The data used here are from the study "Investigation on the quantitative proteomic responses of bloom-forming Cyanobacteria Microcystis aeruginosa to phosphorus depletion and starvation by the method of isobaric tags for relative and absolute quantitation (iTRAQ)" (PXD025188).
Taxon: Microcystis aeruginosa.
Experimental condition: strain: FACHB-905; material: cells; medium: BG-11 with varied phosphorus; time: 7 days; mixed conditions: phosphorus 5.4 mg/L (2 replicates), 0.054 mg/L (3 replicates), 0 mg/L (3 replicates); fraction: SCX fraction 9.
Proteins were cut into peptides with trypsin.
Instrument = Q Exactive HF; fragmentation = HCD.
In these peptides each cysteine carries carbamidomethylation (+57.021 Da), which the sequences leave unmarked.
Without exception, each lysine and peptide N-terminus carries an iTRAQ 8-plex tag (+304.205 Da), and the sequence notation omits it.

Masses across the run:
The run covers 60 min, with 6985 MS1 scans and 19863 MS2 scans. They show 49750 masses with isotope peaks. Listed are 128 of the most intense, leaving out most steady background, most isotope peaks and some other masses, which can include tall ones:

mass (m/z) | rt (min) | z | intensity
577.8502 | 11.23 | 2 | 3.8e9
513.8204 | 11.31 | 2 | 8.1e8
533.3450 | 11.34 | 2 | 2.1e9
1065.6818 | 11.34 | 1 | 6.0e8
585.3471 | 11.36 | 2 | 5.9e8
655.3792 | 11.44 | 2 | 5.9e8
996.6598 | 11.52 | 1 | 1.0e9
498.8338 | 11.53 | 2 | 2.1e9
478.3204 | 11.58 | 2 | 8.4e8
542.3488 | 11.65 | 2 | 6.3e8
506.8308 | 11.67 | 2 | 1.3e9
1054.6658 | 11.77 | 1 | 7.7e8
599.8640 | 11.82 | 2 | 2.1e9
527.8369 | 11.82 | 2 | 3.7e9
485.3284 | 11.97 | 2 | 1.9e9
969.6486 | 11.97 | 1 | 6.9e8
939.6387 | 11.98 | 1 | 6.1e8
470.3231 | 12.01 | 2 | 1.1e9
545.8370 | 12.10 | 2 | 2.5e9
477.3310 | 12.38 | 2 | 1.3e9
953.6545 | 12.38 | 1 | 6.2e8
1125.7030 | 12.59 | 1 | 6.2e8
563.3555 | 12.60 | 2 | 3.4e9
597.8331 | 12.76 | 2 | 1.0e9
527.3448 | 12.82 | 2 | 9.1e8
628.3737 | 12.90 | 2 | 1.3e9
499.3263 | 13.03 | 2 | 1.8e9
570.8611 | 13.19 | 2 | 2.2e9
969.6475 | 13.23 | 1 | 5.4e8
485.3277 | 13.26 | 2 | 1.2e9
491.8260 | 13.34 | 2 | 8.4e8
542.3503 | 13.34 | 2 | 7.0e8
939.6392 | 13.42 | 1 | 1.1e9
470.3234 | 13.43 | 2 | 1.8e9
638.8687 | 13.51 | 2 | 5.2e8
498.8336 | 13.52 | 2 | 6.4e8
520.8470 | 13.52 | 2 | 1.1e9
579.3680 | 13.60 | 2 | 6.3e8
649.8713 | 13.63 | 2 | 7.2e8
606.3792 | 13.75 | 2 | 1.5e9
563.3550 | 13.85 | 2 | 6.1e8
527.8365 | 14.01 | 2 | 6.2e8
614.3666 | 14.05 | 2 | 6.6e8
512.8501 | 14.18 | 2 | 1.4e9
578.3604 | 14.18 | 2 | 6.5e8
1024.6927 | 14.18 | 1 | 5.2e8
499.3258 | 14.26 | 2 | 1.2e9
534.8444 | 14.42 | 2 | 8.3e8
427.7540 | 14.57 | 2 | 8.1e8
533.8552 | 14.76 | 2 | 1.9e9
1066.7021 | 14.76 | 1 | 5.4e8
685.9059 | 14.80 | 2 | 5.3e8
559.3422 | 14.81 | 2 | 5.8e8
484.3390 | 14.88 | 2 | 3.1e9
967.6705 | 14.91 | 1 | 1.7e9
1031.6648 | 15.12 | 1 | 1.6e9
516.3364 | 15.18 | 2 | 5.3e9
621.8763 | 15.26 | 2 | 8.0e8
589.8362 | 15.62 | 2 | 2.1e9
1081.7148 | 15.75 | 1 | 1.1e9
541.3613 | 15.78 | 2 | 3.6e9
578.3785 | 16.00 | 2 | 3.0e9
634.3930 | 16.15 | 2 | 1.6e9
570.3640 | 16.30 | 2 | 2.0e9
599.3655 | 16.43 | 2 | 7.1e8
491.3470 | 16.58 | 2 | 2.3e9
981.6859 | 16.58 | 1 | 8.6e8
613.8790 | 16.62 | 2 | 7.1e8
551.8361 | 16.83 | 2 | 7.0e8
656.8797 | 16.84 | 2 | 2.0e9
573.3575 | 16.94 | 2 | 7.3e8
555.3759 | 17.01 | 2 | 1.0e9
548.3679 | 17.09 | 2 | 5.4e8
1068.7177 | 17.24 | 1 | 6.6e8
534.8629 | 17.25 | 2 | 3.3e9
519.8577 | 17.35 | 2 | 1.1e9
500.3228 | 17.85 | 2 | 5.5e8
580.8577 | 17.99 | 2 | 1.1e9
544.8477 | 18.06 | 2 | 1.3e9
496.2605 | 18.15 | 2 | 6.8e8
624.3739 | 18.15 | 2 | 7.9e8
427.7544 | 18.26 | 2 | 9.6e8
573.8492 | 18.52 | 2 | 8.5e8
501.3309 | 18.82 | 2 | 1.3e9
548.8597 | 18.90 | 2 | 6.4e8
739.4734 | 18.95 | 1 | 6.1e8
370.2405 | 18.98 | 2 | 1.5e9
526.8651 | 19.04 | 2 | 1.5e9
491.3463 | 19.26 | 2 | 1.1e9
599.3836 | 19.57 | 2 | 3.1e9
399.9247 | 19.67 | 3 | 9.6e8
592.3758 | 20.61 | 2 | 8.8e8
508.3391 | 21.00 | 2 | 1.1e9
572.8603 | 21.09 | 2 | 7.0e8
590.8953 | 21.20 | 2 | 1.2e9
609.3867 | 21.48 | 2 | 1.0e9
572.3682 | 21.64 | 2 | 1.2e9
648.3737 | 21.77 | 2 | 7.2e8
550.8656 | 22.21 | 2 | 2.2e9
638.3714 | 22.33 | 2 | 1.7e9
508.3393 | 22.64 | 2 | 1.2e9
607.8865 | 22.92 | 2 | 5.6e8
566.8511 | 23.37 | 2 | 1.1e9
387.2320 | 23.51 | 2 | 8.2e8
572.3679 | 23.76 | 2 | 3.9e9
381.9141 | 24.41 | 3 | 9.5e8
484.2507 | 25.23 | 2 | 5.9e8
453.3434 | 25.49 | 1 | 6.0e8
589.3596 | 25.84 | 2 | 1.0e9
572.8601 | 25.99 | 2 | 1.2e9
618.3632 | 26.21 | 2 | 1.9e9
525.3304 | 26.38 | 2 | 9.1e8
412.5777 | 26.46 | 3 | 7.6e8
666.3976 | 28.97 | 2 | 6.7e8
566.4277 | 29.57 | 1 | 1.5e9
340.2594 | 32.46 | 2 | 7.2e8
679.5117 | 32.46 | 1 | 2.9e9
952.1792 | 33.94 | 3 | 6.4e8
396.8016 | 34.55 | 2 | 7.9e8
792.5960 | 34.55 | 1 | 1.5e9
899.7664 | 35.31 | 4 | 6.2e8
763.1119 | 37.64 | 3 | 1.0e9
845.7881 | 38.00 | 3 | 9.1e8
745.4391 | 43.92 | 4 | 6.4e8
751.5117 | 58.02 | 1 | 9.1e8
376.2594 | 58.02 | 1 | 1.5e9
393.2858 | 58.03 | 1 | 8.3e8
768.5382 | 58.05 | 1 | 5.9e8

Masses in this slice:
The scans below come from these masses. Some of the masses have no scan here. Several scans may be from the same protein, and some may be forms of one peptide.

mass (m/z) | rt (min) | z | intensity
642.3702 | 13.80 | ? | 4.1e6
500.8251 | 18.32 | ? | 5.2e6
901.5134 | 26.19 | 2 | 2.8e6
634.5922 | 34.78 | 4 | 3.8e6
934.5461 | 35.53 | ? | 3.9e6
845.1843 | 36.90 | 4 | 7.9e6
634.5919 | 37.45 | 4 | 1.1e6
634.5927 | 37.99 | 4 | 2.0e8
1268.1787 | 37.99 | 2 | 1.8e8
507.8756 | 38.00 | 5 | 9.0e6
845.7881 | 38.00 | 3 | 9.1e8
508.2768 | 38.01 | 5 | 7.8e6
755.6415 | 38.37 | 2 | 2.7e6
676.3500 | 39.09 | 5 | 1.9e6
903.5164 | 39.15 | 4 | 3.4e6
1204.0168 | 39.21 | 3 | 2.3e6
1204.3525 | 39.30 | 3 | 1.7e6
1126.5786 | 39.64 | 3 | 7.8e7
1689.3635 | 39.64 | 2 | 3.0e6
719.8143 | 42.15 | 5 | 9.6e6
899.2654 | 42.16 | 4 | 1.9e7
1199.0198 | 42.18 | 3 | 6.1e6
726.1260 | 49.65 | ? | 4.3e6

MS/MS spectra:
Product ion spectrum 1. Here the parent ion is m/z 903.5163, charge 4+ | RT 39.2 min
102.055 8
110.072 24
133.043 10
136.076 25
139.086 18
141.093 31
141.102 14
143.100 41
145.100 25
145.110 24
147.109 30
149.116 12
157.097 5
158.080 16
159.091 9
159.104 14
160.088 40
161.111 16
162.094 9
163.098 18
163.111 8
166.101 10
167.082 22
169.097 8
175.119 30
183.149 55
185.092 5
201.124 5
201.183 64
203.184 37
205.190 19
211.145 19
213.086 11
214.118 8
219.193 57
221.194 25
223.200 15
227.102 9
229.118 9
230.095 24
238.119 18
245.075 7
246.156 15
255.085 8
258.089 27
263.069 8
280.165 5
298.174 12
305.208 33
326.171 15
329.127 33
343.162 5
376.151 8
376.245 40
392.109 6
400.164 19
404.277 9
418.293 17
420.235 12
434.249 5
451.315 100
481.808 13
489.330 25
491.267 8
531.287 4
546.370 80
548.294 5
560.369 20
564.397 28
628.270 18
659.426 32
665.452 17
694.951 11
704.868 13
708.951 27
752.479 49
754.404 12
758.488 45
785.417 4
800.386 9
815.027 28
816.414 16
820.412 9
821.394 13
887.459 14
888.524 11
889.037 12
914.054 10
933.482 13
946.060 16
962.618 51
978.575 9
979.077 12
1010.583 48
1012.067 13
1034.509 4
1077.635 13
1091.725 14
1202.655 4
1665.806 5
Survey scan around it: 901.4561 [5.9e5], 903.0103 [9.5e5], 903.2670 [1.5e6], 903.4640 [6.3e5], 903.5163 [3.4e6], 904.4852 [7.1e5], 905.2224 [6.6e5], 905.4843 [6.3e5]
Possible sequences:
- AIAVKPEVVLM(ox)DEPCAALDPISTLK isolated at M+2	high
Source protein: Phosphate transport ATP-binding protein (pstB2, B0JWH6)
Peak identities: E immonium (102.055) | C(cam) immonium (133.043) | PIS-H2O internal (280.165) | PIS internal (298.174) | PEV internal (326.171) | PCA internal (329.127) | LM(ox)D internal (376.151) | b1 (376.245) | M(ox)DE internal (392.109) | PCAA internal (400.164) | y1 (451.315) | y6^2 (481.808) | b2 (489.330) | b5^2 (546.370) | b3 (560.369) | y2 (564.397) | PCAALD internal (628.270) | b7^2 (659.426) | y3 (665.452) | b8^2 (708.951) | y4 (752.479) | b9^2 (758.488) | b10^2 (815.027) | b12^2 (946.060) | y6 (962.618) | b13^2 (1010.583) | y7 (1077.635) | b5 (1091.725)

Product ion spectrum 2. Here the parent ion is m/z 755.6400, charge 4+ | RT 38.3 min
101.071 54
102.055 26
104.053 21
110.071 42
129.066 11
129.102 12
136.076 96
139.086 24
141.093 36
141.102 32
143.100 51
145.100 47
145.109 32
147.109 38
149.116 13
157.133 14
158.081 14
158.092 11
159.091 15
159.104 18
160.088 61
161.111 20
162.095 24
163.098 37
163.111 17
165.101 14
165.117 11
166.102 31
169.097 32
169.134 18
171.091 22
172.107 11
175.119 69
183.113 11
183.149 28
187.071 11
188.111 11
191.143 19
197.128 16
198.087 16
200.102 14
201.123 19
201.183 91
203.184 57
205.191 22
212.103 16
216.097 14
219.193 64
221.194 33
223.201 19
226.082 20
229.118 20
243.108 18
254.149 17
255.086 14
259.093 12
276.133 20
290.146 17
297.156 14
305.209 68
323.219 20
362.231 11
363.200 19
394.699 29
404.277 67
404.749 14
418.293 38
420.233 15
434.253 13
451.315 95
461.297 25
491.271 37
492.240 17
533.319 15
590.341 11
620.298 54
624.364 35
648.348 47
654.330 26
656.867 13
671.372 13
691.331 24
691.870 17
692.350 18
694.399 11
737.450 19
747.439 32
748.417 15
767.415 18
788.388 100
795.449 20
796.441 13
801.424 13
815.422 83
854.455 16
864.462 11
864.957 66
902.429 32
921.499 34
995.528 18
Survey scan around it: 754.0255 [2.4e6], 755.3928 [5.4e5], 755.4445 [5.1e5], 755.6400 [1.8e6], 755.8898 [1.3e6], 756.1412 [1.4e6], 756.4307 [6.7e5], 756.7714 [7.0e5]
Possible sequences:
- VGYLVEYDRTEVIFQNPAQESTR isolated at M+1	fairly high
- VGYLVEYDRTEVIFQ(deam)NPAQESTR	very low
Source protein: Phosphate transport ATP-binding protein (pstB2, B0JWH6)
Peak identities for the first candidate: Q immonium (101.071) | E immonium (102.055) | Y immonium (136.076) | y1-NH3 (158.092) | y1 (175.119) | PAQ internal (297.156) | intact tag (305.209) | y3 (363.200) | y7^2 (394.699) | b1 (404.277) | b2 (461.297) | y4 (492.240) | y5 (620.298) | b3 (624.364) | y6 (691.331) | b9-NH3^2 (691.870) | b4 (737.450) | y7 (788.388) | b11^2 (815.422) | b12^2 (864.957) | y8 (902.429) | b13^2 (921.499)

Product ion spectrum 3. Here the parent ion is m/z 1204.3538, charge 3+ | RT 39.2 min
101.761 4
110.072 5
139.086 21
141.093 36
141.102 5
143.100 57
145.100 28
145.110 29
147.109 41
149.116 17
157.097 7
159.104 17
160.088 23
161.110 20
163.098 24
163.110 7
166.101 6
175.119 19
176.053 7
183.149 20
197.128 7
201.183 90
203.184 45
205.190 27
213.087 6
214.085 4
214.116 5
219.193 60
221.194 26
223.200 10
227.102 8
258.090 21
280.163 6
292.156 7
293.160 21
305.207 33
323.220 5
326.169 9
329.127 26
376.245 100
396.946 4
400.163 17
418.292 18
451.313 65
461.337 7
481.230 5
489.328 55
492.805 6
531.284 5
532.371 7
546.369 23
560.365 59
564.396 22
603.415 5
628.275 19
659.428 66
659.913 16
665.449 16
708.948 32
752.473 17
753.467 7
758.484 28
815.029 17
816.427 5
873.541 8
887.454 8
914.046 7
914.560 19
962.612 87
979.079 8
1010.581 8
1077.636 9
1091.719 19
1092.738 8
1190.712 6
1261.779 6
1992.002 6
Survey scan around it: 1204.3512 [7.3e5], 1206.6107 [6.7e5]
Possible sequences:
- AIAVKPEVVLM(ox)DEPCAALDPISTLK isolated at M+2	high
Source protein: Phosphate transport ATP-binding protein (pstB2, B0JWH6)
Peak identities: intact tag (305.207) | PEV internal (326.169) | PCA internal (329.127) | b1 (376.245) | PCAA internal (400.163) | y1 (451.313) | a2 (461.337) | b2 (489.328) | a3 (532.371) | b5^2 (546.369) | b3 (560.365) | y2 (564.396) | b4 (659.428) | y3 (665.449) | b8^2 (708.948) | y4 (752.473) | b9^2 (758.484) | b10^2 (815.029) | y6 (962.612) | b13^2 (1010.581) | y7 (1077.636) | b5 (1091.719) | y8 (1190.712)

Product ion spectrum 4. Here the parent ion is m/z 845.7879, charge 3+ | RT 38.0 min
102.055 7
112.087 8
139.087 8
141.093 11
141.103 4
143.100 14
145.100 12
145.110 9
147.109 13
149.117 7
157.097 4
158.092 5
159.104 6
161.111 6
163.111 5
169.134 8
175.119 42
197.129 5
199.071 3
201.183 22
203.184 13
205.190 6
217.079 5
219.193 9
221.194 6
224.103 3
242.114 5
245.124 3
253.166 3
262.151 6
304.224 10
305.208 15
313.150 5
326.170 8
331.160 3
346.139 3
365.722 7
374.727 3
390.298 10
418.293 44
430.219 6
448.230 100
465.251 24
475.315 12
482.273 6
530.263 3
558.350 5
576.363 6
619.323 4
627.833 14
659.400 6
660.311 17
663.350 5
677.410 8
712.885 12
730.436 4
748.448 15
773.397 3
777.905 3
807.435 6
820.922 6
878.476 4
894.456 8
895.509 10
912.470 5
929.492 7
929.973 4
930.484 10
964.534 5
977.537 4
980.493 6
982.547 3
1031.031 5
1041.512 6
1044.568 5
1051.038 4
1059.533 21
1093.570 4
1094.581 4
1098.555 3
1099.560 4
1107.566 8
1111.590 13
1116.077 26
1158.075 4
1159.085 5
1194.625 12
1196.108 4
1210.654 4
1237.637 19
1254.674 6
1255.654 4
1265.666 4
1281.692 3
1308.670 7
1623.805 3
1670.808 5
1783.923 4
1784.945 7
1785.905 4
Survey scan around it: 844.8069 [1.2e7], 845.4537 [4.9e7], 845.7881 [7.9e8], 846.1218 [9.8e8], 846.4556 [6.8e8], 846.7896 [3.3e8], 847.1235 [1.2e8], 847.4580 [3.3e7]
Possible sequences:
- LGTTAFSEVAPVELRPDWSR	high
Source protein: Phycobilisome rod linker polypeptide (cpcC1, B0JHB8)
Peak identities: E immonium (102.055) | R-NH3 immonium (112.087) | y1-NH3 (158.092) | PV-CO internal (169.134) | y1 (175.119) | PV internal (197.129) | SE-H2O internal (199.071) | SE internal (217.079) | y2-NH3 (245.124) | y2 (262.151) | PVE internal (326.170) | GTTA internal (331.160) | a1 (390.298) | b1 (418.293) | y3-H2O (430.219) | y3 (448.230) | y7^2 (465.251) | b2 (475.315) | LRPD internal (482.273) | b3-H2O (558.350) | b3 (576.363) | y10-NH3^2 (619.323) | y10^2 (627.833) | b4-H2O (659.400) | y5 (660.311) | y11^2 (663.350) | b4 (677.410) | y12^2 (712.885) | b5-H2O (730.436) | b5 (748.448) | y14^2 (820.922) | y15^2 (894.456) | b6 (895.509) | y7-NH3 (912.470) | y7 (929.492) | y16^2 (929.973) | b7-H2O (964.534) | y17^2 (980.493) | b7 (982.547) | y18^2 (1031.031) | y8-NH3 (1041.512) | b17^2 (1044.568) | y19^2 (1059.533) | b8-H2O (1093.570) | b8-H2O M+1 (1094.581) | b8 (1111.590) | b9 (1210.654) | y10-NH3 (1237.637) | b10 (1281.692) | y11-NH3 (1308.670) | y14-NH3 (1623.805)

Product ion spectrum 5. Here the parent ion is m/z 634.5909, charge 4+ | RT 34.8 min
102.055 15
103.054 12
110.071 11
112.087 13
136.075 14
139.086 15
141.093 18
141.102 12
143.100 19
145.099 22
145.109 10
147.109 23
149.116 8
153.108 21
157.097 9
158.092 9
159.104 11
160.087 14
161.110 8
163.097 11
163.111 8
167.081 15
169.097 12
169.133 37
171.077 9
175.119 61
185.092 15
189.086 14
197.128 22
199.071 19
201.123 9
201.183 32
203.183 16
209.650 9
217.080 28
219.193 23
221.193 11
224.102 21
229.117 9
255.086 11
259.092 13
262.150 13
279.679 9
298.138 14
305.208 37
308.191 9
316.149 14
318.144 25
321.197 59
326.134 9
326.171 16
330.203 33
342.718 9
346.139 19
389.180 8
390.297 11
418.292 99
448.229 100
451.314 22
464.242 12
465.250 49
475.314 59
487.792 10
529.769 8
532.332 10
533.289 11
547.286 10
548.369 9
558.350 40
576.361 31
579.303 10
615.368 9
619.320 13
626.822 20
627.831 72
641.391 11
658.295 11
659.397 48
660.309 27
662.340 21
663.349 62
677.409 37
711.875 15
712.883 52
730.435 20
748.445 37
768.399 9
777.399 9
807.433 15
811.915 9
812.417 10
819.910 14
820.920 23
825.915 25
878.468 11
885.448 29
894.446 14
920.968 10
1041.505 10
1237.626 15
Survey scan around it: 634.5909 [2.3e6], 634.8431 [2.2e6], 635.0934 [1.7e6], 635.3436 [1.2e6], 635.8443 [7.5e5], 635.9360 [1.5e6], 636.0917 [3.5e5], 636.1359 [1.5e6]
The same neutral mass as scan 4, at another charge, but 3 min earlier. Shared peaks include scan 4's y3, y5, y7^2, y10^2, y11^2, y12^2, y14^2 and y15^2.
Possible sequences:
- LGTTAFSEVAPVELRPDWSR	high
Source protein: Phycobilisome rod linker polypeptide (cpcC1, B0JHB8)
Peak identities: E immonium (102.055) | R-NH3 immonium (112.087) | AP-CO internal (141.102) | y1-NH3 (158.092) | AP internal (169.097) | PV-CO internal (169.133) | y1 (175.119) | SE-CO internal (189.086) | PV internal (197.128) | SE-H2O internal (199.071) | EV-CO internal (201.123) | SE internal (217.080) | EV internal (229.117) | y2 (262.150) | SEV-H2O internal (298.138) | SEV internal (316.149) | PVE internal (326.171) | a1 (390.297) | b1 (418.292) | y3 (448.229) | y7^2 (465.250) | b2 (475.314) | y8^2 (529.769) | a3 (548.369) | b3-H2O (558.350) | b3 (576.361) | y9^2 (579.303) | y10-NH3^2 (619.320) | y10^2 (627.831) | b4-H2O (659.397) | y5 (660.309) | y11^2 (663.349) | b4 (677.409) | y12^2 (712.883) | b5-H2O (730.435) | b5 (748.445) | y13-H2O^2 (768.399) | y13^2 (777.399) | y14-H2O^2 (811.915) | y14-NH3^2 (812.417) | y14^2 (820.920) | y15-H2O^2 (885.448) | y15^2 (894.446) | y16-H2O^2 (920.968) | y8-NH3 (1041.505) | y10-NH3 (1237.626)

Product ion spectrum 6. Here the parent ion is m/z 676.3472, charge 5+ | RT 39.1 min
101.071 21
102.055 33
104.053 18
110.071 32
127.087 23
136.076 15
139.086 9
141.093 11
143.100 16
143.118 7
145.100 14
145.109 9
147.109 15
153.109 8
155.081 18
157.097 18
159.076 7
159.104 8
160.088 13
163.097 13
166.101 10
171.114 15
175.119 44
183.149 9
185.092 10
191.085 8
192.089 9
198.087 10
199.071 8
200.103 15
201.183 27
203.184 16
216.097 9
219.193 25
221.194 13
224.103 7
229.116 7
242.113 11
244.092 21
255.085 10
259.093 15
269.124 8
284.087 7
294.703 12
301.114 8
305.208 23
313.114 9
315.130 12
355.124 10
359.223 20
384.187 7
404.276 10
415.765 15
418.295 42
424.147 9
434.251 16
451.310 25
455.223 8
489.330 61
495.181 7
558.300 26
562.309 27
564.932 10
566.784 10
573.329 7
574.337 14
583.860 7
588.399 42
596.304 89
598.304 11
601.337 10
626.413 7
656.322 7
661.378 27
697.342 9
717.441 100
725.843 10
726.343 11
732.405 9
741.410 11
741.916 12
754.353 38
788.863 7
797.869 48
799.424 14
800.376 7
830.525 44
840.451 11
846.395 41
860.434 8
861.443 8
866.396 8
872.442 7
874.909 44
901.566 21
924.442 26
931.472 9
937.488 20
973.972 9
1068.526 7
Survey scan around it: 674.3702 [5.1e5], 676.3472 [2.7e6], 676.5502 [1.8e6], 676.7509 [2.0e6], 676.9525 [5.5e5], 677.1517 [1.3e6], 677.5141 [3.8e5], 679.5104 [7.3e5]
Possible sequences:
- LAVELAQN(deam)GASAVVGPSGGSDGWAYRPSAQR isolated at M+1	fairly high
Source protein: Phycobilisome rod linker polypeptide (cpcC1, B0JHB8)
Peak identities: Q immonium (101.071) | E immonium (102.055) | GP-CO internal (127.087) | Y immonium (136.076) | AV-CO internal (143.118) | GP internal (155.081) | VG internal (157.097) | AS internal (159.076) | AV internal (171.114) | y1 (175.119) | PS internal (185.092) | GAS-H2O internal (198.087) | AQ internal (200.103) | GAS internal (216.097) | GPS-H2O internal (224.103) | VE internal (229.116) | GPS internal (242.113) | QN(deam) internal (244.092) | QN(deam)G internal (301.114) | AQN(deam) internal (315.130) | PSAQ internal (384.187) | b1 (418.295) | b2 (489.330) | y5 (558.300) | b3 (588.399) | y10^2 (596.304) | y12^2 (697.342) | b4 (717.441) | y13^2 (725.843) | y13^2 M+1 (726.343) | y14^2 (754.353) | y15-H2O^2 (788.863) | y15^2 (797.869) | b5 (830.525) | y16^2 (846.395) | y7-NH3 (860.434) | y7-NH3 M+1 (861.443) | y17-NH3^2 (866.396) | y17^2 (874.909) | b6 (901.566) | y18^2 (924.442) | y8-NH3 (931.472) | y19^2 (973.972)

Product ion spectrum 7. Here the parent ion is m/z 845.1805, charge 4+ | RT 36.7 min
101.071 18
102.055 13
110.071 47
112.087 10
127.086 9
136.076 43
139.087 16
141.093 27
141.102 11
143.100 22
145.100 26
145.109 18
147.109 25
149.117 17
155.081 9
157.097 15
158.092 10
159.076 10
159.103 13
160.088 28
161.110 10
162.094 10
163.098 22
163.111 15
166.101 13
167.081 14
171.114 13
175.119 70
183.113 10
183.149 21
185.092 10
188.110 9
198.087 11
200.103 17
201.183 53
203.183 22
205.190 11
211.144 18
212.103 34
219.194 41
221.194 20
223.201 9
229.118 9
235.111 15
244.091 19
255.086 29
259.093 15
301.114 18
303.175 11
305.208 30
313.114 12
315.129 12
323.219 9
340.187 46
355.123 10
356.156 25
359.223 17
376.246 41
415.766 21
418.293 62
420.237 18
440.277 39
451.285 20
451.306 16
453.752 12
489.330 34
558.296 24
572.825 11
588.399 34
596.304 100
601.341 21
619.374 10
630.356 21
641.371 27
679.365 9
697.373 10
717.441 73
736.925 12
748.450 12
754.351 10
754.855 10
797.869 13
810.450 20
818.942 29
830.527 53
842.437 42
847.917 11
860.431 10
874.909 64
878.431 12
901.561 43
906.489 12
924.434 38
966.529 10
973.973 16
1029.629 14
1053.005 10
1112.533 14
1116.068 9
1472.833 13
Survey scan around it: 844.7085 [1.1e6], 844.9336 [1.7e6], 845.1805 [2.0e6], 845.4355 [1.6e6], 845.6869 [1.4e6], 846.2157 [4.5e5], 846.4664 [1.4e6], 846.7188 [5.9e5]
Possible sequences:
- LAVELAQN(deam)GASAVVGPSGGSDGWAYRPSAQR isolated at M+1	fairly high
Source protein: Phycobilisome rod linker polypeptide (cpcC1, B0JHB8)
Peak identities: Q immonium (101.071) | E immonium (102.055) | R-NH3 immonium (112.087) | Y immonium (136.076) | y1-NH3 (158.092) | y1 (175.119) | N(deam)GA internal (244.091) | QN(deam)G internal (301.114) | y2 (303.175) | AQN(deam) internal (315.129) | b1 (418.293) | b2 (489.330) | y5 (558.296) | b3 (588.399) | y10^2 (596.304) | y6-NH3 (697.373) | b4 (717.441) | y14^2 (754.351) | y14^2 M+1 (754.855) | y15^2 (797.869) | b5 (830.527) | y7-NH3 (860.431) | y17^2 (874.909) | b6 (901.561) | y18^2 (924.434) | y19^2 (973.973) | b7 (1029.629) | y21^2 (1053.005)

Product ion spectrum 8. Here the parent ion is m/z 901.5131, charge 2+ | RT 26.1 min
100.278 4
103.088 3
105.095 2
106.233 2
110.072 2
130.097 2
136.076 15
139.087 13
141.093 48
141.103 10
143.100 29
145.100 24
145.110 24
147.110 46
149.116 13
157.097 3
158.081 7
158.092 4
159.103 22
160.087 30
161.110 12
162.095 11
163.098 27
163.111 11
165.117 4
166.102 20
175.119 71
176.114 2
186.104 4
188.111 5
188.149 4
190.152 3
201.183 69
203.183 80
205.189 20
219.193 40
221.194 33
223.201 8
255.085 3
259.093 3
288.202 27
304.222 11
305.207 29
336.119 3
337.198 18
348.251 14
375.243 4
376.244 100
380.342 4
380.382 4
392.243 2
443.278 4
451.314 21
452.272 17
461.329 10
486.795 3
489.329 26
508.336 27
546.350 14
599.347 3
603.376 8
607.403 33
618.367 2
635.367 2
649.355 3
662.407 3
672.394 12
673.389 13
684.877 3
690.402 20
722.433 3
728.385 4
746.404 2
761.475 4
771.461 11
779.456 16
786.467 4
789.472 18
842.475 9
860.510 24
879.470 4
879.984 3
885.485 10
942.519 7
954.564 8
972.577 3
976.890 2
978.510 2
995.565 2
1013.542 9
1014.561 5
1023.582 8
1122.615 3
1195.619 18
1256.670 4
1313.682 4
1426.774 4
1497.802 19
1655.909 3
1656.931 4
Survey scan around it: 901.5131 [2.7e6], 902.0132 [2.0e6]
Possible sequences:
- ALGGSVAYGDVGK	high
Source protein: Phycobilisome rod linker polypeptide (cpcC1, B0JHB8)
Peak identities: Y immonium (136.076) | YGD internal (336.119) | a1 (348.251) | b1 (376.244) | y1 (451.314) | a2 (461.329) | b2 (489.329) | y2 (508.336) | b3 (546.350) | b4 (603.376) | y3 (607.403) | a5 (662.407) | b5-H2O (672.394) | b5 (690.402) | y4 (722.433) | a6 (761.475) | b6-H2O (771.461) | y5 (779.456) | b6 (789.472) | b7 (860.510) | y6 (942.519) | y7 (1013.542) | b8 (1023.582) | b10 (1195.619) | y10 (1256.670) | y11 (1313.682) | y12 (1426.774)

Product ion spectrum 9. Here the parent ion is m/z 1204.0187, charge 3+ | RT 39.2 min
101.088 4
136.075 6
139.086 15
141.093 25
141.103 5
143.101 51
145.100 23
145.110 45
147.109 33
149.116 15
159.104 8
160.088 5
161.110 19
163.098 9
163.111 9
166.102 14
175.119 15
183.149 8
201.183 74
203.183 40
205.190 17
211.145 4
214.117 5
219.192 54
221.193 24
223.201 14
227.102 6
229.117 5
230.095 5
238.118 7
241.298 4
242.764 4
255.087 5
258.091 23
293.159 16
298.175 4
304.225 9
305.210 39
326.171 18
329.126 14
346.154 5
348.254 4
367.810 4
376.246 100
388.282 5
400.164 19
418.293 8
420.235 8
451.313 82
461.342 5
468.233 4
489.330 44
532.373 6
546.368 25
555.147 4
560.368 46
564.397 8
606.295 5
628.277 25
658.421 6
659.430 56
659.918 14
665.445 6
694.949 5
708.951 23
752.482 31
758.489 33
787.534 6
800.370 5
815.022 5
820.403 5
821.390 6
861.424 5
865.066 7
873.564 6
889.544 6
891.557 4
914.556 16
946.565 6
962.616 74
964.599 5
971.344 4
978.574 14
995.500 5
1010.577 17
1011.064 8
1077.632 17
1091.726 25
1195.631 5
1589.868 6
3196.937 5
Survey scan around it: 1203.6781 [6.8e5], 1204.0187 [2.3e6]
Possible sequences:
- AIAVKPEVVLM(ox)DEPCAALDPISTLK isolated at M+1	high
Source protein: Phosphate transport ATP-binding protein (pstB2, B0JWH6)
Peak identities: PIS internal (298.175) | intact tag (305.210) | PEV internal (326.171) | PCA internal (329.126) | a1 (348.254) | b1 (376.246) | PCAA internal (400.164) | y1 (451.313) | a2 (461.342) | b2 (489.330) | a3 (532.373) | b5^2 (546.368) | b3 (560.368) | y2 (564.397) | b4 (659.430) | y3 (665.445) | b8^2 (708.951) | y4 (752.482) | b9^2 (758.489) | b10^2 (815.022) | y6 (962.616) | b13^2 (1010.577) | y7 (1077.632) | b5 (1091.726) | y12 (1589.868)

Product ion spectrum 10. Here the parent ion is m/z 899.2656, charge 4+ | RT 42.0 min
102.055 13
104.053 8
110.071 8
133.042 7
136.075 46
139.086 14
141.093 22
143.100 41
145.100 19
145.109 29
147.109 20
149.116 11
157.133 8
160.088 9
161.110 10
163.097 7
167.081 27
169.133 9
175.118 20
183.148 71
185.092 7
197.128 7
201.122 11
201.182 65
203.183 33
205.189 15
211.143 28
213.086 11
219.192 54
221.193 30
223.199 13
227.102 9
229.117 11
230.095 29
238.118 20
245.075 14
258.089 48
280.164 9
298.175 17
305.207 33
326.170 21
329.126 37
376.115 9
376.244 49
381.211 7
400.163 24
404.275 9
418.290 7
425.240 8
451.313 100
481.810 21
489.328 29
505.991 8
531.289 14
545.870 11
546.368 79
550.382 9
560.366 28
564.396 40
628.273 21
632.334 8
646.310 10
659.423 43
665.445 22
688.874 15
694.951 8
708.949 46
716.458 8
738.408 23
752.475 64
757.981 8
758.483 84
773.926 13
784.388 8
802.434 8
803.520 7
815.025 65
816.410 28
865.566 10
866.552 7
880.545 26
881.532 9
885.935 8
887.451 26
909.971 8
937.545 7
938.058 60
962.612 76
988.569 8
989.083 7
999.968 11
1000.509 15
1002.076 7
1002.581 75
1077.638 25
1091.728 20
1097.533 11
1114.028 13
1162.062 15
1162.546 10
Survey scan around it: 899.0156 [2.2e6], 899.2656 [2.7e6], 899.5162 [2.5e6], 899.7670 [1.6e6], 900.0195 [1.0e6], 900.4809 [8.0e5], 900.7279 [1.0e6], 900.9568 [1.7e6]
Possible sequences:
- AIAVKPEVVLMDEPCAALDPISTLK isolated at M+1	high
Source protein: Phosphate transport ATP-binding protein (pstB2, B0JWH6)
Peak identities: E immonium (102.055) | M immonium (104.053) | C(cam) immonium (133.042) | PI-CO internal (183.148) | DP-CO internal (185.092) | IS internal (201.122) | PI internal (211.143) | DP internal (213.086) | PE internal (227.102) | EV internal (229.117) | PC-CO internal (230.095) | DE internal (245.075) | PC internal (258.089) | PIS-H2O internal (280.164) | PIS internal (298.175) | intact tag (305.207) | PEV internal (326.170) | PCA internal (329.126) | MDE internal (376.115) | b1 (376.244) | PCAA internal (400.163) | y1 (451.313) | y6^2 (481.810) | b2 (489.328) | b5^2 (546.368) | b3 (560.366) | y2 (564.396) | PCAALD internal (628.273) | b7^2 (659.423) | y3 (665.445) | b8^2 (708.949) | y11-NH3^2 (738.408) | y4 (752.475) | b9^2 (758.483) | b10^2 (815.025) | y5 (865.566) | b11^2 (880.545) | b12^2 (938.058) | y6 (962.612) | b13^2 (1002.581) | y7 (1077.638) | b5 (1091.728)

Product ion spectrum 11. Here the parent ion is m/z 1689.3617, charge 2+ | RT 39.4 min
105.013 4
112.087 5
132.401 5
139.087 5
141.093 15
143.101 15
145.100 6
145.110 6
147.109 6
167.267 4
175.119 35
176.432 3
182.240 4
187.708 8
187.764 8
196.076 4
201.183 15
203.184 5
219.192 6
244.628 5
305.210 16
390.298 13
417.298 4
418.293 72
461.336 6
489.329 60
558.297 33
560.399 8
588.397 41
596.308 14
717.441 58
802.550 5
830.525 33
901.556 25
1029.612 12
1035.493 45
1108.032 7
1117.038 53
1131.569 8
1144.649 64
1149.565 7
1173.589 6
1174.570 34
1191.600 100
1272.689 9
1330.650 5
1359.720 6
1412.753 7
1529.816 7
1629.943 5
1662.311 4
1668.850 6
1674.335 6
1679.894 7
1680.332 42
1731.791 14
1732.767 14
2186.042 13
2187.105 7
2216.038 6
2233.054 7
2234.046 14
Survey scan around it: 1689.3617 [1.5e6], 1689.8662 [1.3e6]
Possible sequences:
- LAVELAQN(deam)GASAVVGPSGGSDGWAYRPSAQR isolated at M+1	fairly high
Source protein: Phycobilisome rod linker polypeptide (cpcC1, B0JHB8)
Peak identities: R-NH3 immonium (112.087) | y1 (175.119) | intact tag (305.210) | a1 (390.298) | b1 (418.293) | a2 (461.336) | b2 (489.329) | y5 (558.297) | a3 (560.399) | b3 (588.397) | b4 (717.441) | b5 (830.525) | b6 (901.556) | b7 (1029.612) | y23-H2O^2 (1108.032) | y23^2 (1117.038) | b8 (1144.649) | y10-H2O (1173.589) | y24^2 (1174.570) | y10 (1191.600) | b10 (1272.689) | y27^2 (1330.650) | b11 (1359.720) | b12-H2O (1412.753) | p-NH3^2 (1680.332) | y17-NH3 (1731.791) | y23-NH3 (2216.038) | y23 (2233.054) | y23 M+1 (2234.046)

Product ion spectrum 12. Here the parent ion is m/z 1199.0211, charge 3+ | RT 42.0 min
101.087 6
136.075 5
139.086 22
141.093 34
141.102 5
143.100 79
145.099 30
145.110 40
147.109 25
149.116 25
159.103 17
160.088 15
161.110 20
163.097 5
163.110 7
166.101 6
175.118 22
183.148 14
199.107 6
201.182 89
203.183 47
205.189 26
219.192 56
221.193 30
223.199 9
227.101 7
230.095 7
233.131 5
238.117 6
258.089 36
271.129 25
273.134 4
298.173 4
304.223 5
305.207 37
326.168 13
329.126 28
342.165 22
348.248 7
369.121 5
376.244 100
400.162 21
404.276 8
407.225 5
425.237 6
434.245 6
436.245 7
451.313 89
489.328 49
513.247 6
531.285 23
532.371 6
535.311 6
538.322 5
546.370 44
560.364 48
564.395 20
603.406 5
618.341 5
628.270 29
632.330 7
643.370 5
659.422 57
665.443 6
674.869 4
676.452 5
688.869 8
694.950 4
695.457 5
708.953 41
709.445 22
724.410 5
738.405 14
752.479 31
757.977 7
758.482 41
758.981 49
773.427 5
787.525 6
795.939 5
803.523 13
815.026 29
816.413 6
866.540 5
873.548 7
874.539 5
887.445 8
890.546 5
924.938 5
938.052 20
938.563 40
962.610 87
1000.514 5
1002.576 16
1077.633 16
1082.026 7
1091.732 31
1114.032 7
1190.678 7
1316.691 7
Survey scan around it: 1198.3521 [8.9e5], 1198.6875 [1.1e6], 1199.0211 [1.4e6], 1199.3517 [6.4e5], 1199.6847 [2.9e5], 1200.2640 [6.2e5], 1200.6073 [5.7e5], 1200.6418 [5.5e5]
Possible sequences:
- AIAVKPEVVLMDEPCAALDPISTLK isolated at M+2	high
Source protein: Phosphate transport ATP-binding protein (pstB2, B0JWH6)
Peak identities: PIS internal (298.173) | intact tag (305.207) | PEV internal (326.168) | PCA internal (329.126) | a1 (348.248) | b1 (376.244) | PCAA internal (400.162) | PEVV internal (425.237) | y1 (451.313) | b2 (489.328) | PCAAL internal (513.247) | a3 (532.371) | PEVVL internal (538.322) | b5^2 (546.370) | b3 (560.364) | y2 (564.395) | AVK internal (603.406) | PCAALD internal (628.270) | b7^2 (659.422) | y3 (665.443) | b8^2 (708.953) | y11-NH3^2 (738.405) | y4 (752.479) | b9^2 (758.482) | b9^2 M+1 (758.981) | b10^2 (815.026) | b12^2 (938.052) | y6 (962.610) | b13^2 (1002.576) | y7 (1077.633) | b5 (1091.732)

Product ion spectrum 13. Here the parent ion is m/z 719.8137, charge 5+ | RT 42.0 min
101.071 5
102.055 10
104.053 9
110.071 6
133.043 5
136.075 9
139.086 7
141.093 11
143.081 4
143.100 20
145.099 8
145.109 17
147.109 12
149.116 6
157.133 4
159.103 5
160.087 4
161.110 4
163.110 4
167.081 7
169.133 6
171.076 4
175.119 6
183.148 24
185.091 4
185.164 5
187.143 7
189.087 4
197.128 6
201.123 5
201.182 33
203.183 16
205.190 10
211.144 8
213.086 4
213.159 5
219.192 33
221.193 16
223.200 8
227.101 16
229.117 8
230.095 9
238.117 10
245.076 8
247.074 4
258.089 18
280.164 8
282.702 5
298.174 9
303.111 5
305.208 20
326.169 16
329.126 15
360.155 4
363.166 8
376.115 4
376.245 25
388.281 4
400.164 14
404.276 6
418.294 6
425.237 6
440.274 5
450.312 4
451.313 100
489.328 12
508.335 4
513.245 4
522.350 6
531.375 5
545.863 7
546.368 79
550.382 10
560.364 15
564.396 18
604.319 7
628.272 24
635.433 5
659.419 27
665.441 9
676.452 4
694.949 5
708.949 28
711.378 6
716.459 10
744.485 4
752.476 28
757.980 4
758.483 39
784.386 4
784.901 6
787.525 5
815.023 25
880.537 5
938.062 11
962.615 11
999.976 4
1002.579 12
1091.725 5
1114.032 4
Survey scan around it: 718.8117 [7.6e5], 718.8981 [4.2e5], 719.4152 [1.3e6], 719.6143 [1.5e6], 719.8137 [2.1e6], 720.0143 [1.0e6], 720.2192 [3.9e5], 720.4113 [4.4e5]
Possible sequences:
- AIAVKPEVVLMDEPCAALDPISTLK isolated at M+2	high
Source protein: Phosphate transport ATP-binding protein (pstB2, B0JWH6)
Peak identities: E immonium (102.055) | M immonium (104.053) | C(cam) immonium (133.043) | AA internal (143.081) | ST-H2O internal (171.076) | PI-CO internal (183.148) | DP-CO internal (185.091) | VL-CO internal (185.164) | ST internal (189.087) | IS internal (201.123) | PI internal (211.144) | DP internal (213.086) | VL internal (213.159) | PE internal (227.101) | EV internal (229.117) | PC-CO internal (230.095) | DE internal (245.076) | MD internal (247.074) | PC internal (258.089) | PIS-H2O internal (280.164) | y2^2 (282.702) | PIS internal (298.174) | CAA internal (303.111) | intact tag (305.208) | PEV internal (326.169) | PCA internal (329.126) | LMD internal (360.155) | MDE internal (376.115) | b1 (376.245) | PCAA internal (400.164) | PEVV internal (425.237) | y1 (451.313) | b2 (489.328) | PCAAL internal (513.245) | b5^2 (546.368) | b3 (560.364) | y2 (564.396) | PCAALD internal (628.272) | b7^2 (659.419) | y3 (665.441) | b8^2 (708.949) | y4 (752.476) | b9^2 (758.483) | b10^2 (815.023) | b11^2 (880.537) | b12^2 (938.062) | y6 (962.615) | b13^2 (1002.579) | b5 (1091.725)

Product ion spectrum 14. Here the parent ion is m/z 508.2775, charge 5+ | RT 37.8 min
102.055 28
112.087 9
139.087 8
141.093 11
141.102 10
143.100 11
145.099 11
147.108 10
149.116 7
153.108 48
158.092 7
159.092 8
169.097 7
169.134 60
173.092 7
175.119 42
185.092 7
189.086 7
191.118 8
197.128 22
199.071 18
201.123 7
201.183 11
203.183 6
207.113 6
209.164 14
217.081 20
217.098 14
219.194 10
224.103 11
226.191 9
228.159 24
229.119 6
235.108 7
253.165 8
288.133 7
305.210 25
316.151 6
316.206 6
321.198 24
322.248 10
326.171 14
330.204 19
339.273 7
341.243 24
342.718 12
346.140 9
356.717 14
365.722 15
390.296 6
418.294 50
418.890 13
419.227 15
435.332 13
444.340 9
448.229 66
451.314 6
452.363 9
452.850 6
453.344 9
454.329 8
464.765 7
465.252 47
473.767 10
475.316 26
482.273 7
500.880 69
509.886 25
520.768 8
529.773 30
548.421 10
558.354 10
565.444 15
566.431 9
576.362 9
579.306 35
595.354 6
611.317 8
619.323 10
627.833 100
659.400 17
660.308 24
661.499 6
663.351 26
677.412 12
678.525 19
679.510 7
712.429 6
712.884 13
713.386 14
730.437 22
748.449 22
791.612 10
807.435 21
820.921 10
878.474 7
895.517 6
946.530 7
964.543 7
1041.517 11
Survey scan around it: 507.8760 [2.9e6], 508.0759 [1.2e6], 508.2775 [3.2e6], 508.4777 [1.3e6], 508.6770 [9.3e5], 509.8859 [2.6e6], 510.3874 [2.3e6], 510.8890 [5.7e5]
Possible sequences:
- LGTTAFSEVAPVELRPDWSR isolated at M+2	high
Source protein: Phycobilisome rod linker polypeptide (cpcC1, B0JHB8)
Peak identities: E immonium (102.055) | R-NH3 immonium (112.087) | y1-NH3 (158.092) | W immonium (159.092) | y1 (175.119) | intact tag (305.210) | SEV internal (316.151) | PVE internal (326.171) | a1 (390.296) | b1 (418.294) | y10^3 (418.890) | y10^3 M+1 (419.227) | y3 (448.229) | y7^2 (465.252) | b2 (475.316) | LRPD internal (482.273) | y8-H2O^2 (520.768) | y8^2 (529.773) | b3-H2O (558.354) | b3 (576.362) | y9^2 (579.306) | PVELR internal (595.354) | y10-NH3^2 (619.323) | y10^2 (627.833) | b4-H2O (659.400) | y5 (660.308) | y11^2 (663.351) | b4 (677.412) | y12^2 (712.884) | y12^2 M+1 (713.386) | b5-H2O (730.437) | b5 (748.449) | y14^2 (820.921) | b6 (895.517) | b7-H2O (964.543) | y8-NH3 (1041.517)

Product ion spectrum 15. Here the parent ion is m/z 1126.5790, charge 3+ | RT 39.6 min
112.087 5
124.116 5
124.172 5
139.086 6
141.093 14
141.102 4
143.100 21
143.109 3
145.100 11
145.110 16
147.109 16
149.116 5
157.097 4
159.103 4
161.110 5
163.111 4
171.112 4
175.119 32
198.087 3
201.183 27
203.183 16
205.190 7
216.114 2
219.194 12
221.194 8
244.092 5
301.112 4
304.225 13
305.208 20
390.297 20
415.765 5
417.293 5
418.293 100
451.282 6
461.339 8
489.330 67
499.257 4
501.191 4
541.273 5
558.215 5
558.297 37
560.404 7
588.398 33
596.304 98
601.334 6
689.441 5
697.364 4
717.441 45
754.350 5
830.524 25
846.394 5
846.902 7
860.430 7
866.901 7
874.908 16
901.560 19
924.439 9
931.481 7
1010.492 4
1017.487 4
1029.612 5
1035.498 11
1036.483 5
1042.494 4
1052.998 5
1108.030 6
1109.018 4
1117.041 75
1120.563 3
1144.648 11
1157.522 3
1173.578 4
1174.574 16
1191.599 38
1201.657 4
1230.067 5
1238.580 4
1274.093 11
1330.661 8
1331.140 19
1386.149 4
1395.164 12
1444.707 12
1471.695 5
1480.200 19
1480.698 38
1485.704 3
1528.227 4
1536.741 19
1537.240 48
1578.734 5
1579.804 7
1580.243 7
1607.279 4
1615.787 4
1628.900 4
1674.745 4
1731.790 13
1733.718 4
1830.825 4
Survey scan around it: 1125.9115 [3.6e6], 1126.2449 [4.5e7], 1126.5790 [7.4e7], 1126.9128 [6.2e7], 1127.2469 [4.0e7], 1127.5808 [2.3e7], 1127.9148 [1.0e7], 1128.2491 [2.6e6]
Possible sequences:
- LAVELAQN(deam)GASAVVGPSGGSDGWAYRPSAQR isolated at M+1	fairly high
Source protein: Phycobilisome rod linker polypeptide (cpcC1, B0JHB8)
Peak identities: R-NH3 immonium (112.087) | VG internal (157.097) | AV internal (171.112) | y1 (175.119) | QN(deam) internal (244.092) | QN(deam)G internal (301.112) | intact tag (305.208) | a1 (390.297) | b1 (418.293) | a2 (461.339) | b2 (489.330) | PSGGSD internal (501.191) | y5-NH3 (541.273) | y5 (558.297) | a3 (560.404) | b3 (588.398) | y10^2 (596.304) | y6-NH3 (697.364) | b4 (717.441) | y14^2 (754.350) | b5 (830.524) | y16^2 (846.394) | y16^2 M+1 (846.902) | y7-NH3 (860.430) | y17^2 (874.908) | b6 (901.560) | y18^2 (924.439) | y8-NH3 (931.481) | b7 (1029.612) | y21^2 (1052.998) | y23-H2O^2 (1108.030) | y23^2 (1117.041) | p-NH3^3 (1120.563) | b8 (1144.648) | y10-H2O (1173.578) | y24^2 (1174.574) | y10 (1191.599) | b9 (1201.657) | y25-NH3^2 (1230.067) | y25^2 (1238.580) | y26^2 (1274.093) | y27^2 (1330.661) | y28-H2O^2 (1386.149) | y28^2 (1395.164) | y29^2 (1444.707) | y30-NH3^2 (1471.695) | y30^2 (1480.200) | y30^2 M+1 (1480.698) | b14 (1628.900) | y16-NH3 (1674.745) | y17-NH3 (1731.790) | y18-NH3 (1830.825)

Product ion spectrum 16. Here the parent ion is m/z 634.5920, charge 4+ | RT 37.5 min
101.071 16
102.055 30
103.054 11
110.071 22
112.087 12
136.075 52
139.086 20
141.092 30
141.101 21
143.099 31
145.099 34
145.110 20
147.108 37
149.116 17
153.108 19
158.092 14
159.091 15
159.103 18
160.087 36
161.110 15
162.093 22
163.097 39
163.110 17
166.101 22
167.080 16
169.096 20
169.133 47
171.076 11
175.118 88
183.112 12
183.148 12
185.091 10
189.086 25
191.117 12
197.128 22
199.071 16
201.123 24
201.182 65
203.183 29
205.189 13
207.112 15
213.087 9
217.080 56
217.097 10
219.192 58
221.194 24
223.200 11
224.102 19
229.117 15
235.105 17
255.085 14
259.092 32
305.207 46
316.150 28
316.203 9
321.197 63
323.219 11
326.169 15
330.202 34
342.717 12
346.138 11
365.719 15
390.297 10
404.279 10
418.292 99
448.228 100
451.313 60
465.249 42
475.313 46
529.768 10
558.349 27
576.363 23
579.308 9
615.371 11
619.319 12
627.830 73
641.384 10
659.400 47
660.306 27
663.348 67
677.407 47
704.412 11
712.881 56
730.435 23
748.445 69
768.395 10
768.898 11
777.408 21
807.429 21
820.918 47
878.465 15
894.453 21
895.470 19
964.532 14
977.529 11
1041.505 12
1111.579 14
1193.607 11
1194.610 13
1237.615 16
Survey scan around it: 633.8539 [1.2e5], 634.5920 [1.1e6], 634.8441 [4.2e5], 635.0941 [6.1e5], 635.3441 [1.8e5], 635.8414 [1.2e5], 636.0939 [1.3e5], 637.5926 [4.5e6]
Same neutral mass as scan 4, in a different charge state and at about the same time. The peaks in common include that scan's y3, y5, y7^2, y10^2, y11^2, y12^2, y14^2 and y15^2.
Possible sequences:
- LGTTAFSEVAPVELRPDWSR	high
Source protein: Phycobilisome rod linker polypeptide (cpcC1, B0JHB8)
Peak identities: E immonium (102.055) | R-NH3 immonium (112.087) | AP-CO internal (141.101) | y1-NH3 (158.092) | W immonium (159.091) | AP internal (169.096) | PV-CO internal (169.133) | y1 (175.118) | PD-CO internal (185.091) | SE-CO internal (189.086) | PV internal (197.128) | SE-H2O internal (199.071) | EV-CO internal (201.123) | FS-CO internal (207.112) | PD internal (213.087) | SE internal (217.080) | FS-H2O internal (217.097) | EV internal (229.117) | FS internal (235.105) | SEV internal (316.150) | PVE internal (326.169) | a1 (390.297) | b1 (418.292) | y3 (448.228) | y7^2 (465.249) | b2 (475.313) | y8^2 (529.768) | b3-H2O (558.349) | b3 (576.363) | y9^2 (579.308) | y10-NH3^2 (619.319) | y10^2 (627.830) | b4-H2O (659.400) | y5 (660.306) | y11^2 (663.348) | b4 (677.407) | y12^2 (712.881) | b5-H2O (730.435) | b5 (748.445) | y13-H2O^2 (768.395) | y13-H2O^2 M+1 (768.898) | y13^2 (777.408) | y14^2 (820.918) | y15^2 (894.453) | b7-H2O (964.532) | y8-NH3 (1041.505) | b8 (1111.579) | y10-NH3 (1237.615)

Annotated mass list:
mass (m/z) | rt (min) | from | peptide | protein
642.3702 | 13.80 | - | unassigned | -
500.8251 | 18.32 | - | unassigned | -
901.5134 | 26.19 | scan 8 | ALGGSVAYGDVGK | cpcC1
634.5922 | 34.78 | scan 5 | LGTTAFSEVAPVELRPDWSR | cpcC1
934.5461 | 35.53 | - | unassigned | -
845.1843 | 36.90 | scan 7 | LAVELAQN(deam)GASAVVGPSGGSDGWAYRPSAQR isolated at M+1 | cpcC1
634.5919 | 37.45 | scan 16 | LGTTAFSEVAPVELRPDWSR | cpcC1
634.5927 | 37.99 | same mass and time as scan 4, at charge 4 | LGTTAFSEVAPVELRPDWSR | cpcC1
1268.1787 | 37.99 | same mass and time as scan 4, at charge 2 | LGTTAFSEVAPVELRPDWSR | cpcC1
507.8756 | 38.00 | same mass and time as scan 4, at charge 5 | LGTTAFSEVAPVELRPDWSR | cpcC1
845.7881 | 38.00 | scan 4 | LGTTAFSEVAPVELRPDWSR | cpcC1
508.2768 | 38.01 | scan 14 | LGTTAFSEVAPVELRPDWSR isolated at M+2 | cpcC1
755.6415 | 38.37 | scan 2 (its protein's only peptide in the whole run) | VGYLVEYDRTEVIFQNPAQESTR isolated at M+1 | pstB2 (rests on one peptide)
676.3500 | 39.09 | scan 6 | LAVELAQN(deam)GASAVVGPSGGSDGWAYRPSAQR isolated at M+1 | cpcC1
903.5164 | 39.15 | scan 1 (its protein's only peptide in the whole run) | AIAVKPEVVLM(ox)DEPCAALDPISTLK isolated at M+2 | pstB2 (rests on one peptide)
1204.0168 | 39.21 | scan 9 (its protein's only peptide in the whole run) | AIAVKPEVVLM(ox)DEPCAALDPISTLK isolated at M+1 | pstB2 (rests on one peptide)
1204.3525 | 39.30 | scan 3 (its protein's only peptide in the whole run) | AIAVKPEVVLM(ox)DEPCAALDPISTLK isolated at M+2 | pstB2 (rests on one peptide)
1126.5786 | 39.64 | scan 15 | LAVELAQN(deam)GASAVVGPSGGSDGWAYRPSAQR isolated at M+1 | cpcC1
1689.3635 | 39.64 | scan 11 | LAVELAQN(deam)GASAVVGPSGGSDGWAYRPSAQR isolated at M+1 | cpcC1
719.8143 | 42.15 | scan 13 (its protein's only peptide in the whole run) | AIAVKPEVVLMDEPCAALDPISTLK isolated at M+2 | pstB2 (rests on one peptide)
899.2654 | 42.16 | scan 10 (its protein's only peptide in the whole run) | AIAVKPEVVLMDEPCAALDPISTLK isolated at M+1 | pstB2 (rests on one peptide)
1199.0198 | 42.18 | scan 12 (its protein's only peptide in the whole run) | AIAVKPEVVLMDEPCAALDPISTLK isolated at M+2 | pstB2 (rests on one peptide)
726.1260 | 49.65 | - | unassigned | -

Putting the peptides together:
- Scans 1, 2, 3, 9, 10, 12 and 13: 2 peptides of Phosphate transport ATP-binding protein (pstB2, B0JWH6). These scans cover residues 166-190 and 235-257 of its 265 residues.
- Scans 4, 5, 6, 7, 8, 11, 14, 15 and 16: 3 peptides of Phycobilisome rod linker polypeptide (cpcC1, B0JHB8). These scans cover residues 10-29, 190-220 and 226-238 of its 292 residues.